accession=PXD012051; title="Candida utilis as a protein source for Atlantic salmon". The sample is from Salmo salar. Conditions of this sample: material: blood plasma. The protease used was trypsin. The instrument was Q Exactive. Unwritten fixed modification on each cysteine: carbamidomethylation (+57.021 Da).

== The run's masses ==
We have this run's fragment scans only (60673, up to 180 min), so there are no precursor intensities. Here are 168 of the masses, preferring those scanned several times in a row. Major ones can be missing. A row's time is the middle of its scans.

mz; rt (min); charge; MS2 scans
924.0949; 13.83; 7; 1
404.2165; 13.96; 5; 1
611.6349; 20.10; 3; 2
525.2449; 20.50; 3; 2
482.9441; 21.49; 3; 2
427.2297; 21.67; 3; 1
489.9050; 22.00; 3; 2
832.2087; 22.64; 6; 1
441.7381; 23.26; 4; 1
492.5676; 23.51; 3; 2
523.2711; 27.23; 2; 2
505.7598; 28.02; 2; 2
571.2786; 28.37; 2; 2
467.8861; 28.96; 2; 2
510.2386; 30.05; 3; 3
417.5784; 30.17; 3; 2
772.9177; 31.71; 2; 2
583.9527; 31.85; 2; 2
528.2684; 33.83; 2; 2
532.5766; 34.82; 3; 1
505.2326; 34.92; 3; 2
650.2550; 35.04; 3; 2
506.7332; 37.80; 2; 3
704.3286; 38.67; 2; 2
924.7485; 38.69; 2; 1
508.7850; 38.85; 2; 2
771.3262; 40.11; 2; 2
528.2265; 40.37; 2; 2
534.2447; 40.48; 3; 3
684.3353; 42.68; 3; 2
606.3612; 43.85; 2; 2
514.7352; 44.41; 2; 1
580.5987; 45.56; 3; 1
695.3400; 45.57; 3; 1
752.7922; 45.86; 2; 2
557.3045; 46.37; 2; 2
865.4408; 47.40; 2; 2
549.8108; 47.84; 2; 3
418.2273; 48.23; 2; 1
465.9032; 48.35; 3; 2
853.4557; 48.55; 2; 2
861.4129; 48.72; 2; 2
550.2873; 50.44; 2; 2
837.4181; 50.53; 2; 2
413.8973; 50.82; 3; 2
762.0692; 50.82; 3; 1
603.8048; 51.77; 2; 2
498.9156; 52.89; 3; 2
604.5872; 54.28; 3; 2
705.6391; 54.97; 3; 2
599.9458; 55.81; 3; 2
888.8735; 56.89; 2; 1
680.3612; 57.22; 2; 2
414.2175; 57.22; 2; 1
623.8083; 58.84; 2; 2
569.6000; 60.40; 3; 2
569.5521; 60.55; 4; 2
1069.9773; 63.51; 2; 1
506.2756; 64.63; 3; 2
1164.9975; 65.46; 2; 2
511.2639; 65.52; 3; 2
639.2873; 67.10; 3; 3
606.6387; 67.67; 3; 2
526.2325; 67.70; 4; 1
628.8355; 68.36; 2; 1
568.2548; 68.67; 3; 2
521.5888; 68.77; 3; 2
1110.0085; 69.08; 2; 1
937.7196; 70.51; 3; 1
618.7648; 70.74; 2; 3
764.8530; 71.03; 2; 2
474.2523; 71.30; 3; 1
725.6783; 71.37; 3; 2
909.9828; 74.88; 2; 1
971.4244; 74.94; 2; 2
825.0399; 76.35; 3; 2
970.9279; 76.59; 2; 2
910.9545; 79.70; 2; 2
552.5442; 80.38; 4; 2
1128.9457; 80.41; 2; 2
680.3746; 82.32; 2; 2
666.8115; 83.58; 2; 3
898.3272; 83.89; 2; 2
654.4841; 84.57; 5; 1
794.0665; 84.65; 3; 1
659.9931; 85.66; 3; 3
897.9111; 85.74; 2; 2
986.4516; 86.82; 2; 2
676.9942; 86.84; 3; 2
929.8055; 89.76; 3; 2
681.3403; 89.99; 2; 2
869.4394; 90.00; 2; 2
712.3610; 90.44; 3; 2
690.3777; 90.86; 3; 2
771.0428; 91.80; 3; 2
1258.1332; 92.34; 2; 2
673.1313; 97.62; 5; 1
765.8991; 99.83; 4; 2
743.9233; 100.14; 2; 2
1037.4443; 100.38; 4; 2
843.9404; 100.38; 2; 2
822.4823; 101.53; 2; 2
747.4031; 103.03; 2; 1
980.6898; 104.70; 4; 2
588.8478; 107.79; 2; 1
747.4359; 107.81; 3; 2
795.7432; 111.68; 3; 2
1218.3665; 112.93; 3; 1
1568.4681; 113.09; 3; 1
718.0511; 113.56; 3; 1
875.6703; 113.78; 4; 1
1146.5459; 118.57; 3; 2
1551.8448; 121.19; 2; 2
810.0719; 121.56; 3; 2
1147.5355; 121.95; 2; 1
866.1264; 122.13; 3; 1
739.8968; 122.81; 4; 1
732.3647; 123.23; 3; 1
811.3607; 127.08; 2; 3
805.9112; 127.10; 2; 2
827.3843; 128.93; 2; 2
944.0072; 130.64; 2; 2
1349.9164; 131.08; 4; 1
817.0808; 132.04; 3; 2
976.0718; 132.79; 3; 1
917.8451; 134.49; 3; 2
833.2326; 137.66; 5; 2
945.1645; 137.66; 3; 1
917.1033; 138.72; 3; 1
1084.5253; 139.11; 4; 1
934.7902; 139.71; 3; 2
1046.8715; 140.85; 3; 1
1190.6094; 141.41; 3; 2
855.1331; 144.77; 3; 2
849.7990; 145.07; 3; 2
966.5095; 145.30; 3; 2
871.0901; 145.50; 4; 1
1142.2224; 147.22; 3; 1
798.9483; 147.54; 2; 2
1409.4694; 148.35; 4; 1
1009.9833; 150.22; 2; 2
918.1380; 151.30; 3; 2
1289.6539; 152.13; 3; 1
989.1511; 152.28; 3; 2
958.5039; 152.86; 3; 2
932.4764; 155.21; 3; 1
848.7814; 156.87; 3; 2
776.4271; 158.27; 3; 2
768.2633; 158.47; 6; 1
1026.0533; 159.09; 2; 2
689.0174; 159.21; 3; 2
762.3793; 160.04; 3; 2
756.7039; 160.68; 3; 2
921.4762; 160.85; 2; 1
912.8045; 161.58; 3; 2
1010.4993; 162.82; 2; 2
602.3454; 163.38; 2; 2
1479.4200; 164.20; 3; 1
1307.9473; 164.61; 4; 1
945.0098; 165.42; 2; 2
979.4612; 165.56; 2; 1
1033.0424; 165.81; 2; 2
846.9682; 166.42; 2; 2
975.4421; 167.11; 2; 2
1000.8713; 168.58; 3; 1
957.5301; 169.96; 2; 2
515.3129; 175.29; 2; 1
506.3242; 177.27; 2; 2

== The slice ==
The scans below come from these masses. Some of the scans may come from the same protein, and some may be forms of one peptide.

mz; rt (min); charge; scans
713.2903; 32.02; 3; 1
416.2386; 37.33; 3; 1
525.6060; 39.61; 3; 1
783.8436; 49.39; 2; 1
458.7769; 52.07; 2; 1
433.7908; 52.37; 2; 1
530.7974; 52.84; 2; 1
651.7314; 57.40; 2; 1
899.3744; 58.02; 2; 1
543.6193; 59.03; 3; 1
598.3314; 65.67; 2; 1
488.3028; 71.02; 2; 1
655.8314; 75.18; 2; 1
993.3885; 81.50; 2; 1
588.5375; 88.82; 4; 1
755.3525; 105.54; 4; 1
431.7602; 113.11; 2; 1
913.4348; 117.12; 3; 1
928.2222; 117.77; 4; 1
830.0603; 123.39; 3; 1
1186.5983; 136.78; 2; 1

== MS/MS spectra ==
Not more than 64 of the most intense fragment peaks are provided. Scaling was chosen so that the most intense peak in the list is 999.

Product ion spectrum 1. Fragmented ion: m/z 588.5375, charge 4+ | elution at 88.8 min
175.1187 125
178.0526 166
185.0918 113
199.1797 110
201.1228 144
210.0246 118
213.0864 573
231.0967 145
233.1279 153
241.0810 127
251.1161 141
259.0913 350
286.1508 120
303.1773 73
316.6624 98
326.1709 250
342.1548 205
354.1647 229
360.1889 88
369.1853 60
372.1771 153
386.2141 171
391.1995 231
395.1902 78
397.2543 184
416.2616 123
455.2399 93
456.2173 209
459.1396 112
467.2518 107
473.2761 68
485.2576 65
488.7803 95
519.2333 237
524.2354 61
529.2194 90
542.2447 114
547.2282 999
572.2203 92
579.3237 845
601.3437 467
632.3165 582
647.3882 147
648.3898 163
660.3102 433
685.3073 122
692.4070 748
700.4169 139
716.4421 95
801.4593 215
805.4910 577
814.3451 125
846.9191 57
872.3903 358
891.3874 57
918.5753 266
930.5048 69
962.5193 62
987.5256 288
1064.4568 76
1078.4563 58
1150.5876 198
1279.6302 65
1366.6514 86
Marked peaks: 397.2543 = y3 +HIK, 601.3437 = y5 +GF, 201.1228 = y5(3+), 700.4169 = y6 +V, 801.4593 = y7 +T, 930.5048 = y8 +E, 987.5256 = y9 +G, 1150.5876 = y10 +Y, 1279.6302 = y11 +E, 1366.6514 = y12 +S, 286.1508 = b2 +ER, 547.2282 = b4 +TC, 660.3102 = b5 +I, 872.3903 = b7 +PD, 485.2576 = y9-H2O(2+), 369.1853 = b3-H2O, 529.2194 = b4-H2O, 519.2333 = a4, 632.3165 = a5, 326.1709 = internal-IPD, 342.1548 = internal-GFH, 455.2399 = internal-GFHI, 542.2447 = internal-PDLSE
Sequence: ERTCIPDLSEYGETVGFHIK (confidence 99%)
Looks chimeric with: EEILIYLQR (2+, m/z 588.84): 175.1187 = y1, 259.0913 = b2, 303.1773 = y2, 372.1771 = b3, 416.2616 = y3, 579.3237 = y4, 692.4070 = y5, 805.4910 = y6, 918.5753 = y7

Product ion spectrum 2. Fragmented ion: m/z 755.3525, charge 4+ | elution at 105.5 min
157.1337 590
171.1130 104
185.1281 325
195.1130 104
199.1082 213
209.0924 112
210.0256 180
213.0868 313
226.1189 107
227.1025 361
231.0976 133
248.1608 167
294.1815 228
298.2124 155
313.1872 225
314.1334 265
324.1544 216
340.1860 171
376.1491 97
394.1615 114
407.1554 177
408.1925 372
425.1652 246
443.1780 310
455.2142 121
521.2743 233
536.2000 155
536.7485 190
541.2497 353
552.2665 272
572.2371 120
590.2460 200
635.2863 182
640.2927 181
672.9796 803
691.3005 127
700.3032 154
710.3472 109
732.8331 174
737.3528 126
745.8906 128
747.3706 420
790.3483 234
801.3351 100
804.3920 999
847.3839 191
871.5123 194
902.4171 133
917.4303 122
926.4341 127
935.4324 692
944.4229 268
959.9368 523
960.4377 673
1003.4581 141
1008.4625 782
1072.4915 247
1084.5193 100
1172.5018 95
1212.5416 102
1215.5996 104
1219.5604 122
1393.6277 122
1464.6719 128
Marked peaks: 248.1608 = y2 +TK, 408.1925 = y3 +C, 521.2743 = y4 +L, 747.3706 = y6 +PE, 804.3920 = y7 +G, 935.4324 = y8 +M, 1072.4915 = y9 +H, 536.7485 = y9(2+), 1219.5604 = y10 +F, 1393.6277 = y12 +SS, 1464.6719 = y13 +A, 732.8331 = y13(2+), 790.3483 = y14(2+) +D, 959.9368 = y17(2+) +PEL, 640.2927 = y17(3+), 1008.4625 = y18(2+) +P, 185.1281 = b2 +AI, 313.1872 = b3 +Q, 902.4171 = b8, 917.4303 = y8-H2O, 737.3528 = b7-H2O, 157.1337 = a2, 171.1130 = internal-TP-CO, 195.1130 = internal-PP, 199.1082 = internal-TP, 209.0924 = internal-PE-H2O, 213.0868 = internal-PD, 226.1189 = internal-QP, 227.1025 = internal-PE, 231.0976 = internal-TE, 314.1334 = internal-PDT, 324.1544 = internal-PPE, 340.1860 = internal-PEL, 443.1780 = internal-PDTE, 455.2142 = internal-PELD, 552.2665 = internal-PPELD, 590.2460 = internal-PDTEF, 960.4377 = y17(2+) iso1
Sequence: AIQPDTEFTPPELDASSFHMGPELCTK (confidence 99%)

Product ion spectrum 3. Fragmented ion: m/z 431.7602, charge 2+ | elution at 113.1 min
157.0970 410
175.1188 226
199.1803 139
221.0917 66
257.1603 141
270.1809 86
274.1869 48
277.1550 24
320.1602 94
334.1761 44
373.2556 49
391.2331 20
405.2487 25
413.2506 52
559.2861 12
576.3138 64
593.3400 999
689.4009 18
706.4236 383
Marked peaks: 175.1188 = y1 +R, 274.1869 = y2 +V, 373.2556 = y3 +V, 593.3400 = y5 +YG, 706.4236 = y6 +L, 157.0970 = b1 +(+43.01)-L, 270.1809 = b2 +L, 257.1603 = y2-NH3, 413.2506 = y4-NH3, 576.3138 = y5-NH3, 689.4009 = y6-NH3, 405.2487 = a3, 221.0917 = internal-YG, 277.1550 = internal-LY, 320.1602 = internal-YGV, 334.1761 = internal-LYG
Sequence: (+43.01)-LLYGVVR (confidence 90%)

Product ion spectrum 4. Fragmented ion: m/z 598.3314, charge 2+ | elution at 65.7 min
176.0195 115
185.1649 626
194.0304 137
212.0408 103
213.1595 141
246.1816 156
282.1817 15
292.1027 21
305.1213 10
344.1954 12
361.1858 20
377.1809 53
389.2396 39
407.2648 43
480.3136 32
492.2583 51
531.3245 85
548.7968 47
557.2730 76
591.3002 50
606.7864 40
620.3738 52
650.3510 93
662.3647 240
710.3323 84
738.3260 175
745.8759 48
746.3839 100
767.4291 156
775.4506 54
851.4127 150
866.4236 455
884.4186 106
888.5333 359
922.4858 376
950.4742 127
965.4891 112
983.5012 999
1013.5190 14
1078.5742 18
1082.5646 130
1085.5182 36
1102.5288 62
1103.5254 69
Marked peaks: 246.1816 = y2 +KV, 767.4291 = y7, 983.5012 = y9 +SE, 492.2583 = y9(2+), 1082.5646 = y10 +V, 213.1595 = b2 +LV, 738.3260 = b7, 851.4127 = b8 +L, 950.4742 = b9 +V, 1078.5742 = b10 +K, 965.4891 = y9-H2O, 282.1817 = b3-H2O, 185.1649 = a2, 710.3323 = a7, 922.4858 = a9
Sequence: LVSESAELVKV + a sodium ion in place of a proton (+21.982 Da) (site open) (confidence 90%)

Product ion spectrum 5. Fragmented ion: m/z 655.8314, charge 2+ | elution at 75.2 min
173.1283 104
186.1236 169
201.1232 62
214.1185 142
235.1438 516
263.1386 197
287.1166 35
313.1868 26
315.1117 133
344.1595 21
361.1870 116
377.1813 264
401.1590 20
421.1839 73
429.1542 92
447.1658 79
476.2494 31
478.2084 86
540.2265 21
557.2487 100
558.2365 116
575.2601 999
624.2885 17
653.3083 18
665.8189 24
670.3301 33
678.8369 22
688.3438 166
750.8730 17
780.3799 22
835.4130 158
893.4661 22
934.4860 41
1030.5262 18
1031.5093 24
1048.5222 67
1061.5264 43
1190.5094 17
Marked peaks: 421.1839 = y3 +CNK, 478.2084 = y4 +G, 575.2601 = y5 +P, 688.3438 = y6 +L, 835.4130 = y7 +F, 934.4860 = y8 +V, 1048.5222 = y9 +N, 263.1386 = b2 +YV, 377.1813 = b3 +N, 476.2494 = b4 +V, 558.2365 = y5-NH3, 235.1438 = a2, 186.1236 = internal-VN-CO, 214.1185 = internal-VN, 313.1868 = internal-VNV, 315.1117 = internal-PGC, 361.1870 = internal-NVF, 429.1542 = internal-PGCN
Sequence: YVNVFLPGCNK (confidence 75%)

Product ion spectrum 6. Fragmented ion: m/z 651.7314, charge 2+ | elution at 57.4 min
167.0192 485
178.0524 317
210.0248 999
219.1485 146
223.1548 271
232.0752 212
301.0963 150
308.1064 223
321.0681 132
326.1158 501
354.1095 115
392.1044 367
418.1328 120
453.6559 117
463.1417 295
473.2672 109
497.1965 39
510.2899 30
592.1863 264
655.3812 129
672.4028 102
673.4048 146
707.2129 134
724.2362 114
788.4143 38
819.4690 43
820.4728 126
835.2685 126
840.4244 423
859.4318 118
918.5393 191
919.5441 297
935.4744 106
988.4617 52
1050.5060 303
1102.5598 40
Marked peaks: 326.1158 = y2 +CF, 321.0681 = b2 +CC, 392.1044 = b3 +A, 463.1417 = b4 +A, 592.1863 = b5 +E, 707.2129 = b6 +D, 835.2685 = b7 +Q, 308.1064 = y2-H2O
Sequence: CCAAEDQAACF (confidence 99%)

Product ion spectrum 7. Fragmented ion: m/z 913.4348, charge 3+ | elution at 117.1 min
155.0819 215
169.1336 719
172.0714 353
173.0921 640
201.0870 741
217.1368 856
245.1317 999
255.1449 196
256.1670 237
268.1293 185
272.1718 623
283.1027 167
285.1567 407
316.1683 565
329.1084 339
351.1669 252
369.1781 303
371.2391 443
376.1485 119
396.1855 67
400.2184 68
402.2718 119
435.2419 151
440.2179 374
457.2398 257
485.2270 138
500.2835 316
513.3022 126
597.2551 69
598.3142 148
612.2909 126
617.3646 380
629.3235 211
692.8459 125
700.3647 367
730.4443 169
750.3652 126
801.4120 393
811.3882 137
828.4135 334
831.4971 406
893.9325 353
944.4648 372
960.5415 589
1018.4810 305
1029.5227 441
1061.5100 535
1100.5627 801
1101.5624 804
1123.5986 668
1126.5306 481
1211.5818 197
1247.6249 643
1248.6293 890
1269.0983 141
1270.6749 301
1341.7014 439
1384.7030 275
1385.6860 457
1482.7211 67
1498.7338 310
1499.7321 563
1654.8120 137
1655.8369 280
Marked peaks: 612.2909 = y5, 750.3652 = y6-H2O
Sequence: PHRGTHAHSEPVSSEMAGTRENGHR isolated at M+1 (confidence 25%) or MEVPSKGRWTPDDISSTPSSSGMQR isolated at M+2 (confidence 25%)

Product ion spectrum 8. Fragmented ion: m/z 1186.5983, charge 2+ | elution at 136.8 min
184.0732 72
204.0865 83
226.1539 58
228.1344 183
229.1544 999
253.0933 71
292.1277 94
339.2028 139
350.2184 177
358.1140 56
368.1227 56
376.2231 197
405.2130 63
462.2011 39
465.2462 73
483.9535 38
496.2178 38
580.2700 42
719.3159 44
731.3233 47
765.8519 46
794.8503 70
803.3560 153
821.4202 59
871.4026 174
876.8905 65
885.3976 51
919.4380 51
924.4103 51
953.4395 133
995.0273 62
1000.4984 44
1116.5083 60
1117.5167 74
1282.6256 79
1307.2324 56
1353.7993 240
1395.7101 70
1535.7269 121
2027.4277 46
Marked peaks: 229.1544 = y2 +PI, 376.2231 = y3 +F, 350.2184 = b3 +LVH, 465.2462 = b4 +D, 580.2700 = b5 +D, 953.4395 = b8 +KMN, 1116.5083 = b9 +Y, 885.3976 = b15(2+), 731.3233 = b12-NH3(2+), 803.3560 = b14-NH3(2+), 876.8905 = b15-NH3(2+), 253.0933 = internal-HD, 292.1277 = internal-FSG, 405.2130 = internal-SGFL, 1117.5167 = b9 iso1
Sequence: LVHDDKMNYNTFSGFLLFPI isolated at M+1 (confidence 90%)

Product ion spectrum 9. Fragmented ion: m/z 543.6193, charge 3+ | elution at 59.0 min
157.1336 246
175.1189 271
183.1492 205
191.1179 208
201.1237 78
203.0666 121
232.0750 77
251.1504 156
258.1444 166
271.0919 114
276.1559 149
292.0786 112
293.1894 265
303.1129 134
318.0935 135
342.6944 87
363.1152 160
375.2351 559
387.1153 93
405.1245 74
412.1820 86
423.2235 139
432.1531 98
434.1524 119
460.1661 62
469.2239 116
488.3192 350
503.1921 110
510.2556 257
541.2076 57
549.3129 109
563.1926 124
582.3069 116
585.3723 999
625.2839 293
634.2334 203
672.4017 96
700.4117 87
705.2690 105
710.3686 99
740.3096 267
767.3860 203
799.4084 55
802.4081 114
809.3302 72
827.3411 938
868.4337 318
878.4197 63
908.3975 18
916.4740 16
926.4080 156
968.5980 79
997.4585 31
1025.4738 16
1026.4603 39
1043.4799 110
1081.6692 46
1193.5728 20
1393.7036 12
Marked peaks: -
Sequence: not identified
Seems to contain ions of: MCAAEAAVSDDSFEK (3+, m/z 544.23): 276.1559 = y2, 292.0786 = b2, 363.1152 = b3, 423.2235 = y3, 434.1524 = b4, 510.2556 = y4, 563.1926 = b5, 625.2839 = y5, 634.2334 = b6, 705.2690 = b7, 740.3096 = y6, 827.3411 = y7, 926.4080 = y8

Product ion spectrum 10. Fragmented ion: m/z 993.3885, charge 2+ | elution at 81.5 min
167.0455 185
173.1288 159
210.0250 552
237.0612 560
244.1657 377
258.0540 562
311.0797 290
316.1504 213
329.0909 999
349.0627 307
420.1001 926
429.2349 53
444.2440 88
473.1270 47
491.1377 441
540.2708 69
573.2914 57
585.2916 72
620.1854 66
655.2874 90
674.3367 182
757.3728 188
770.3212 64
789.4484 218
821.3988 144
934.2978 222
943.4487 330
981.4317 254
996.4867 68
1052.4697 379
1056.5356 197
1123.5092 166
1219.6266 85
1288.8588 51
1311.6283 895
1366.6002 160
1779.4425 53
Marked peaks: 244.1657 = y2 +PK, 444.2440 = y4 +EA, 573.2914 = y5 +E, 674.3367 = y6 +T, 821.3988 = y7 +F, 981.4317 = y8 +C, 1052.4697 = y9 +A, 1123.5092 = y10 +A, 1366.6002 = y12 +DQ, 349.0627 = b2 +(+27.99)-CC, 420.1001 = b3 +A, 491.1377 = b4 +A, 620.1854 = b5 +E, 934.2978 = b8 +DQA, 473.1270 = b4-H2O
Sequence: (+27.99)-CCAAEDQAACFTEEAPK (confidence 90%)

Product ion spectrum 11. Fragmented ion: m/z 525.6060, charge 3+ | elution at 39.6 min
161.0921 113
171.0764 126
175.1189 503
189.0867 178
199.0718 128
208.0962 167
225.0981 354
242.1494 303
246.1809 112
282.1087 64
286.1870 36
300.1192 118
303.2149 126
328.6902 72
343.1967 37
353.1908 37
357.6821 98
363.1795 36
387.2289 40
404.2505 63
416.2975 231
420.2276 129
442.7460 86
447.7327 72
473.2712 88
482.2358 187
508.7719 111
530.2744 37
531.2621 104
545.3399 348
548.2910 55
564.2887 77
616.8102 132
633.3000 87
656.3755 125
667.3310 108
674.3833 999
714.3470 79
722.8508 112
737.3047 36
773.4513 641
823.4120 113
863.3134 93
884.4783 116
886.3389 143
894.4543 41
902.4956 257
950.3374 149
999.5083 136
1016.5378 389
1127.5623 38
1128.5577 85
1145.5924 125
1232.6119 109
Marked peaks: 175.1189 = y1 +R, 303.2149 = y2 +K, 416.2975 = y3 +L, 545.3399 = y4 +E, 674.3833 = y5 +E, 773.4513 = y6 +V, 387.2289 = y6(2+), 902.4956 = y7 +E, 1016.5378 = y8 +N, 508.7719 = y8(2+), 1232.6119 = y10 +SE, 616.8102 = y10(2+), 667.3310 = y11(2+) +T, 242.1494 = b2 +LQ, 343.1967 = b3 +T, 286.1870 = y2-NH3, 656.3755 = y5-H2O, 328.6902 = y5-H2O(2+), 884.4783 = y7-H2O, 442.7460 = y7-H2O(2+), 999.5083 = y8-NH3, 1127.5623 = y9-H2O, 1128.5577 = y9-NH3, 564.2887 = y9-H2O(2+), 722.8508 = y12-NH3(2+), 161.0921 = internal-TS-CO, 171.0764 = internal-TS-H2O, 189.0867 = internal-TS
Sequence: LQTSENEVEELKR (confidence 99%)

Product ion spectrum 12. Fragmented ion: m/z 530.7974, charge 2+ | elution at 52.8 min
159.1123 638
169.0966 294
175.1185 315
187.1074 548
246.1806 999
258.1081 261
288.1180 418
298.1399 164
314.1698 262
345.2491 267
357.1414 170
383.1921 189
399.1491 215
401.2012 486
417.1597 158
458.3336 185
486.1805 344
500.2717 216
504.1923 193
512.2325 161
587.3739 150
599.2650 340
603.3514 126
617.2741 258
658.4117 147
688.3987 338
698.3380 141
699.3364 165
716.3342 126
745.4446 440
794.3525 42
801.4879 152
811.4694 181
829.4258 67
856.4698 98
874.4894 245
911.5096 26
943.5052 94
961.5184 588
Marked peaks: 246.1806 = y2 +KV, 345.2491 = y3 +V, 458.3336 = y4 +L, 587.3739 = y5 +E, 658.4117 = y6 +A, 745.4446 = y7 +S, 874.4894 = y8 +E, 961.5184 = y9 +S, 187.1074 = b2 +VS, 943.5052 = b9, 856.4698 = y8-H2O, 169.0966 = b2-H2O, 298.1399 = b3-H2O, 698.3380 = b7-H2O, 159.1123 = a2, 288.1180 = internal-ESA, 314.1698 = internal-AEL, 401.2012 = internal-SAEL, 417.1597 = internal-ESAE
Sequence: VSESAELVKV (confidence 99%)

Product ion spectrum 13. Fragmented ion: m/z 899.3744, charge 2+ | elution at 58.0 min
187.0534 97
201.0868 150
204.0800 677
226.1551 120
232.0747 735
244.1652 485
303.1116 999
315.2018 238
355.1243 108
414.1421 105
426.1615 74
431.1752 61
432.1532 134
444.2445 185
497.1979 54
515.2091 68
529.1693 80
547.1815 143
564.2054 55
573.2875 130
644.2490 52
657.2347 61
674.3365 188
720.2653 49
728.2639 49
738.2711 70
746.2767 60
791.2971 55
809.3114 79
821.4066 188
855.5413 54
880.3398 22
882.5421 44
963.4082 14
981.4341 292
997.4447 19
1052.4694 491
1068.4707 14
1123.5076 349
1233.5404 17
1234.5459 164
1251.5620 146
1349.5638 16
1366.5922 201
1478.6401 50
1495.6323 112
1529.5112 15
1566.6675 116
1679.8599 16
Relative to scan 10, this peptide measures about 188.03 Da lighter. Shared peaks include scan 10's y4, y5, y6, y7, y8, y9, y10 and y12. Shifted by that mass: scan 10's b3 to 232.0747 (b2 here), b4 to 303.1116 (b3 here), b5 to 432.1532 (b4 here), b8 to 746.2767 (b7 here).
Marked peaks: 244.1652 = y2 +PK, 315.2018 = y3 +A, 444.2445 = y4 +E, 573.2875 = y5 +E, 674.3365 = y6 +T, 821.4066 = y7 +F, 981.4341 = y8 +C, 1052.4694 = y9 +A, 1123.5076 = y10 +A, 1251.5620 = y11 +Q, 1366.5922 = y12 +D, 1495.6323 = y13 +E, 1566.6675 = y14 +A, 232.0747 = b2 +CA, 303.1116 = b3 +A, 432.1532 = b4 +E, 547.1815 = b5 +D, 746.2767 = b7 +QA, 226.1551 = y2-H2O, 1234.5459 = y11-NH3, 1349.5638 = y12-NH3, 414.1421 = b4-H2O, 529.1693 = b5-H2O, 657.2347 = b6-H2O, 728.2639 = b7-H2O, 204.0800 = a2, 201.0868 = internal-AE, 431.1752 = internal-TEEA
Sequence: CAAEDQAACFTEEAPK (confidence 99%)

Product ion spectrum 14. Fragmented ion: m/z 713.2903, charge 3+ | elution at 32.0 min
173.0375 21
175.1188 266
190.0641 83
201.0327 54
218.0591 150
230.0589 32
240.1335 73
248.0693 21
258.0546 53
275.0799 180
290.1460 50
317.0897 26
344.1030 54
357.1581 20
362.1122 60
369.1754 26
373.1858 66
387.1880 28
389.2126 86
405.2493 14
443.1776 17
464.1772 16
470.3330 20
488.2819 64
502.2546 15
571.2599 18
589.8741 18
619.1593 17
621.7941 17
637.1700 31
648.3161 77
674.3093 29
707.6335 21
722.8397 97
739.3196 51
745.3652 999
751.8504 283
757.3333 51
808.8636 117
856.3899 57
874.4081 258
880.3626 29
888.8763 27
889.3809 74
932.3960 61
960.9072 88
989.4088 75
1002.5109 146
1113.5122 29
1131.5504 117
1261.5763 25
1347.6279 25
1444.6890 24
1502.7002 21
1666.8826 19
Marked peaks: 175.1188 = y1 +R, 290.1460 = y2 +D, 389.2126 = y3 +V, 488.2819 = y4 +V, 648.3161 = y5 +C, 745.3652 = y6 +P, 373.1858 = y6(2+), 874.4081 = y7 +E, 1002.5109 = y8 +K, 1131.5504 = y9 +E, 1347.6279 = y11 +SE, 674.3093 = y11(2+), 722.8397 = y12(2+) +P, 808.8636 = y14(2+) +DG, 888.8763 = y15(2+) +C, 932.3960 = y16(2+) +S, 960.9072 = y17(2+) +G, 989.4088 = y18(2+) +G, 218.0591 = b2 +CG, 275.0799 = b3 +G, 362.1122 = b4 +S, 637.1700 = b6 +CD, 856.3899 = y7-H2O, 621.7941 = y10-H2O(2+), 880.3626 = y15-NH3(2+), 344.1030 = b4-H2O, 619.1593 = b6-H2O, 190.0641 = a2, 230.0589 = internal-SC-H2O, 248.0693 = internal-SC, 357.1581 = internal-PCV, 369.1754 = internal-EEK-H2O, 387.1880 = internal-EEK, 443.1776 = internal-PSEE
Sequence: CGGSCDGPSEEKEPCVVDR (confidence 99%)

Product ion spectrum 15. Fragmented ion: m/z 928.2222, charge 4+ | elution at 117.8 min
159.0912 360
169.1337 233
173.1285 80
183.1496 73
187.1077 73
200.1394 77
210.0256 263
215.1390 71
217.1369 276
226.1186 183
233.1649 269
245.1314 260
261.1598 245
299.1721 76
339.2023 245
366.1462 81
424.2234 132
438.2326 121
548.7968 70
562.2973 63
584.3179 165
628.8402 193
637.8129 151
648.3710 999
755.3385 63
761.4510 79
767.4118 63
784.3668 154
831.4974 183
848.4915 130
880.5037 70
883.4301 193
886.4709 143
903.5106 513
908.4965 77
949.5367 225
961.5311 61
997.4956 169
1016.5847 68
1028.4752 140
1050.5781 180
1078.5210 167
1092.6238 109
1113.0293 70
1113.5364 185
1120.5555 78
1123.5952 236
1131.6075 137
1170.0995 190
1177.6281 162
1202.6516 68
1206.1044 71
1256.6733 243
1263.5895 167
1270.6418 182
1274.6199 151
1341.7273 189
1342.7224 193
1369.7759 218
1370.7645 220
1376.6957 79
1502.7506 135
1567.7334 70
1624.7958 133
Marked peaks: 438.2326 = y3 +QYK, 648.3710 = y5 +PL, 761.4510 = y6 +I, 848.4915 = y7 +S, 949.5367 = y8 +T, 1050.5781 = y9 +T, 215.1390 = b2 +LT, 880.5037 = b9, 1256.6733 = b13, 628.8402 = b13(2+), 1369.7759 = b14 +L, 886.4709 = b17(2+) +WDT, 548.7968 = b11-H2O(2+), 584.3179 = b12-H2O(2+), 1120.5555 = b23-NH3(2+), 299.1721 = internal-QVA, 339.2023 = internal-PLQ, 159.0912 = W immonium
Sequence: LTGGRPQVAFSAALWDTGDAAGNTGPFTTSIPLQYK isolated at M+1 (confidence 85%) or LTGGRPQVAFSAALWDTGDAAGN(+0.98)TGPFTTSIPLQYK (confidence 5%)

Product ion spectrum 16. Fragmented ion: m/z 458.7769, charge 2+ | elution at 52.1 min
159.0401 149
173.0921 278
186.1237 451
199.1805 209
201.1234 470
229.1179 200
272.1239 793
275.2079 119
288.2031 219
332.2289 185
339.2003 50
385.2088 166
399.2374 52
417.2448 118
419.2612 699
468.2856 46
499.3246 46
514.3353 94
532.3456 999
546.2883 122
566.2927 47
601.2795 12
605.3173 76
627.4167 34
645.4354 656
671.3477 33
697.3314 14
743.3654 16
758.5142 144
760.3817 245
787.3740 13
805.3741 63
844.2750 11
Marked peaks: 275.2079 = y2 +KK, 332.2289 = y3 +G, 419.2612 = y4 +S, 532.3456 = y5 +L, 645.4354 = y6 +L, 758.5142 = y7 +L, 159.0401 = b1 +(+43.01)-D, 272.1239 = b2 +L, 385.2088 = b3 +L, 514.3353 = y5-H2O, 627.4167 = y6-H2O, 186.1237 = internal-GK, 201.1234 = internal-LS
Sequence: (+43.01)-DLLLSGKK (confidence 90%)

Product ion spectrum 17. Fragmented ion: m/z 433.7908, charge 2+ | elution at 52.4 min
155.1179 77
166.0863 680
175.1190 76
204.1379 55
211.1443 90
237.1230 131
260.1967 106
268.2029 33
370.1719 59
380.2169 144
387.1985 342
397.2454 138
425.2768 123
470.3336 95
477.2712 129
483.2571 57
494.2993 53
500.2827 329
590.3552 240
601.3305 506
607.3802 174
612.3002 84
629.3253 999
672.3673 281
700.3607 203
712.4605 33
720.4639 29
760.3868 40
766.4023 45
Marked peaks: 260.1967 = y2 +LK, 470.3336 = y4 +LP, 211.1443 = b2 +LP, 397.2454 = b4 +SV, 607.3802 = b6 +LP, 720.4639 = b7 +L, 425.2768 = p-NH3(2+)
Sequence: LPSVLPLK (confidence 40%)

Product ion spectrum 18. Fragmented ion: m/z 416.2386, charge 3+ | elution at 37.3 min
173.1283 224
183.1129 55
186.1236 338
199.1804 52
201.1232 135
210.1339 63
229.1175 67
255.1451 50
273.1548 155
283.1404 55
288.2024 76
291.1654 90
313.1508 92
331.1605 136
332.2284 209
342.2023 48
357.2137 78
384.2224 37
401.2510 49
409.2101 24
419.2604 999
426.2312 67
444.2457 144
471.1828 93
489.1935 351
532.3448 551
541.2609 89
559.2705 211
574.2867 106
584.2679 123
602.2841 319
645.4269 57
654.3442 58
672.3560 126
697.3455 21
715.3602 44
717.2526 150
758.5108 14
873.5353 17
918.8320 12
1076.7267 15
Compared with scan 16, this peptide measures about 330.15 Da heavier. The peaks in common include that scan's y3, y4, y5, y6 and y7. Moved by the same mass: that scan's b1 to 489.1935 (b4 here), b3 to 715.3602 (b6 here).
Marked peaks: 332.2284 = y3 +GKK, 419.2604 = y4 +S, 210.1339 = y4(2+), 532.3448 = y5 +L, 645.4269 = y6 +L, 758.5108 = y7 +L, 873.5353 = y8 +D, 489.1935 = b4, 715.3602 = b6 +LL, 401.2510 = y4-H2O, 471.1828 = b4-H2O, 584.2679 = b5-H2O, 697.3455 = b6-H2O, 173.1283 = internal-LS-CO, 183.1129 = internal-LS-H2O, 186.1236 = internal-GK, 201.1232 = internal-LS, 229.1175 = internal-DL, 255.1451 = internal-SGK-H2O, 273.1548 = internal-SGK, 313.1508 = internal-SKD-H2O, 331.1605 = internal-SKD, 342.2023 = internal-DLL, 357.2137 = internal-KDL, 444.2457 = internal-SKDL
Sequence: (+43.01)-DSKDLLLSGKK (confidence 80%)

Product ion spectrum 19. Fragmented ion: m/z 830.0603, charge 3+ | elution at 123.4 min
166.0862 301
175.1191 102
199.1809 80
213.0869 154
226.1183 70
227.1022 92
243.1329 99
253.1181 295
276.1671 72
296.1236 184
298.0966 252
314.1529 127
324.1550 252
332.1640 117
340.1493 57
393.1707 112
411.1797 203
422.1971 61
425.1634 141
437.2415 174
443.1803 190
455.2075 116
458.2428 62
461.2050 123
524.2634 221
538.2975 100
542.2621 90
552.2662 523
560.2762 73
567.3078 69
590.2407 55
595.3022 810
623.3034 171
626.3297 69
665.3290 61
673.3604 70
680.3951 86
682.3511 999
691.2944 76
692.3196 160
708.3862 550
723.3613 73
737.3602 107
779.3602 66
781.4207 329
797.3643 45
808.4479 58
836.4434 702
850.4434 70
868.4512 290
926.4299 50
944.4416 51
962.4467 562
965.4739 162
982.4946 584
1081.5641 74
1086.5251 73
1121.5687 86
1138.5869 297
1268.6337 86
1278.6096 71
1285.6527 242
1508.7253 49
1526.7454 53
Marked peaks: 166.0862 = y1 +F, 253.1181 = y2 +S, 340.1493 = y3 +S, 962.4467 = y9, 298.0966 = b2 +HC, 411.1797 = b3 +I, 524.2634 = b4 +L, 595.3022 = b5 +A, 708.3862 = b6 +I, 836.4434 = b7 +Q, 1278.6096 = b11, 944.4416 = y9-H2O, 393.1707 = b3-H2O, 458.2428 = b8-H2O(2+), 1508.7253 = b13-H2O, 567.3078 = a5, 680.3951 = a6, 808.4479 = a7, 324.1550 = internal-PPE, 437.2415 = internal-PPEL, 443.1803 = internal-PDTE, 552.2662 = internal-PPELD, 590.2407 = internal-PDTEF, 623.3034 = internal-PPELDA, 691.2944 = internal-PDTEFT
Sequence: HCILAIQPDTEFTPPELDASSF (confidence 98%)

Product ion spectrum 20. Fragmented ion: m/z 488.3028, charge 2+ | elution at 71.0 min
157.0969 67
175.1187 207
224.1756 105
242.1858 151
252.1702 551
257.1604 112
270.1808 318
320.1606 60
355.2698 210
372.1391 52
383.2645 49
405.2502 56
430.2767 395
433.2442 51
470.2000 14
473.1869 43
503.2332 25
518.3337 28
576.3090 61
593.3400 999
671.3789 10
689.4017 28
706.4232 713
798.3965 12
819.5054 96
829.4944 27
Relative to scan 3, the neutral mass is about 113.09 Da heavier. Shared peaks include scan 3's y1, y5 and y6. Moved by the same mass: that scan's b1 to 270.1808 (b2 here), b2 to 383.2645 (b3 here).
Marked peaks: 175.1187 = y1 +R, 430.2767 = y4 +GVV, 593.3400 = y5 +Y, 706.4232 = y6 +L, 819.5054 = y7 +L, 157.0969 = b1 +(+27.99)-K, 270.1808 = b2 +L, 383.2645 = b3 +L, 257.1604 = y2-NH3, 576.3090 = y5-NH3, 689.4017 = y6-NH3, 252.1702 = b2-H2O, 242.1858 = a2, 355.2698 = a3, 320.1606 = internal-YGV, 433.2442 = internal-LYGV
Sequence: (+27.99)-KLLYGVVR (confidence 70%) or K(+27.99)LLYGVVR (confidence 20%)

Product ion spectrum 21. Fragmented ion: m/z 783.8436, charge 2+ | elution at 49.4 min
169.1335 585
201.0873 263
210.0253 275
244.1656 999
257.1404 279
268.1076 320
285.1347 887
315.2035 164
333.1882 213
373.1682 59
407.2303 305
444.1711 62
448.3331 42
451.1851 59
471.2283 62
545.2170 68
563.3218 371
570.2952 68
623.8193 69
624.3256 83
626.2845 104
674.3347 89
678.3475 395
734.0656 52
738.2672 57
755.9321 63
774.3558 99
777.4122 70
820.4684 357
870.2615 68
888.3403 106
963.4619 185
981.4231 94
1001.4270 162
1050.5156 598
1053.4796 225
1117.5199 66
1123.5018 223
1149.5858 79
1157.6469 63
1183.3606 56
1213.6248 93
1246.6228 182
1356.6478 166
Compared with scan 13, this peptide measures about 231.06 Da lighter. Shared peaks include scan 13's y2, y3, y6, y8 and y10. Shifted by that mass: that scan's b4 to 201.0873 (b2 here).
Marked peaks: 244.1656 = y2 +PK, 315.2035 = y3 +A, 674.3347 = y6 +TEE, 981.4231 = y8 +CF, 1123.5018 = y10 +AA, 626.2845 = y11(2+) +Q, 201.0873 = b2 +AE, 444.1711 = b4 +DQ
Sequence: AEDQAACFTEEAPK (confidence 99%)

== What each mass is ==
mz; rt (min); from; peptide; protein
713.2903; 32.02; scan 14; CGGSCDGPSEEKEPCVVDR; Properdin-like (A0A1S3MDI6)
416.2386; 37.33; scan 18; (+43.01)-DSKDLLLSGKK (uncertain); alb1 (or a close relative), if the peptide is right
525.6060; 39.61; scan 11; LQTSENEVEELKR; Complement C1q-like protein 2 isoform X1 (A0A1S3R8C1)
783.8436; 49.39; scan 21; AEDQAACFTEEAPK; alb1 (or a close relative)
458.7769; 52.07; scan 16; (+43.01)-DLLLSGKK; alb1 (or a close relative)
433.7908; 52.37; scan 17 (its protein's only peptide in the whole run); LPSVLPLK (only a guess); Protein unc-79 homolog isoform X1 (A0ABM3F822), if the peptide is right (rests on one peptide)
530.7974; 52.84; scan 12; VSESAELVKV; alb1 (or a close relative)
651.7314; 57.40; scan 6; CCAAEDQAACF; alb1 (or a close relative)
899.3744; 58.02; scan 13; CAAEDQAACFTEEAPK; alb1 (or a close relative)
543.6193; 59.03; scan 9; unknown; -
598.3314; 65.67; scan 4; LVSESAELVKV + a sodium ion in place of a proton (+21.982 Da) (site open); alb1 (or a close relative)
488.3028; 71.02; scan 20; (+27.99)-KLLYGVVR (site uncertain); alb1 (or a close relative)
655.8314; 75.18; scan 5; YVNVFLPGCNK (uncertain); -
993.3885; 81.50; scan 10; (+27.99)-CCAAEDQAACFTEEAPK; alb1 (or a close relative)
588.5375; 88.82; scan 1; ERTCIPDLSEYGETVGFHIK; Properdin-like (A0A1S3MDI6)
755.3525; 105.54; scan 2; AIQPDTEFTPPELDASSFHMGPELCTK; alb1 (or a close relative)
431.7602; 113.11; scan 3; (+43.01)-LLYGVVR; alb1 (or a close relative)
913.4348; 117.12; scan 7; PHRGTHAHSEPVSSEMAGTRENGHR isolated at M+1 (only a guess); -
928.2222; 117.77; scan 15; LTGGRPQVAFSAALWDTGDAAGNTGPFTTSIPLQYK isolated at M+1; Complement C1q-like protein 2 isoform X1 (A0A1S3R8C1)
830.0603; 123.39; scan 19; HCILAIQPDTEFTPPELDASSF; alb1 (or a close relative)
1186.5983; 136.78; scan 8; LVHDDKMNYNTFSGFLLFPI isolated at M+1; Complement C1q-like protein 2 isoform X1 (A0A1S3R8C1)

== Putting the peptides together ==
- Scans 1 and 14: 2 peptides of Properdin-like (LOC106572045, A0A1S3MDI6). These scans cover residues 163-181 and 397-416 of its 449 residues.
- Scans 2, 3, 4, 6, 10, 12, 13, 16, 19, 20 and 21: 11 peptides of Albumin 1 (alb1, P21848). These scans cover residues 509-539, 543-557 and 581-608 of its 608 residues. Each could also come from a close relative. Scan 18 may belong here too.
- Scans 8, 11 and 15: 3 peptides of Complement C1q-like protein 2 isoform X1 (LOC106601034, A0A1S3R8C1). These scans cover residues 81-129 and 219-238 of its 238 residues.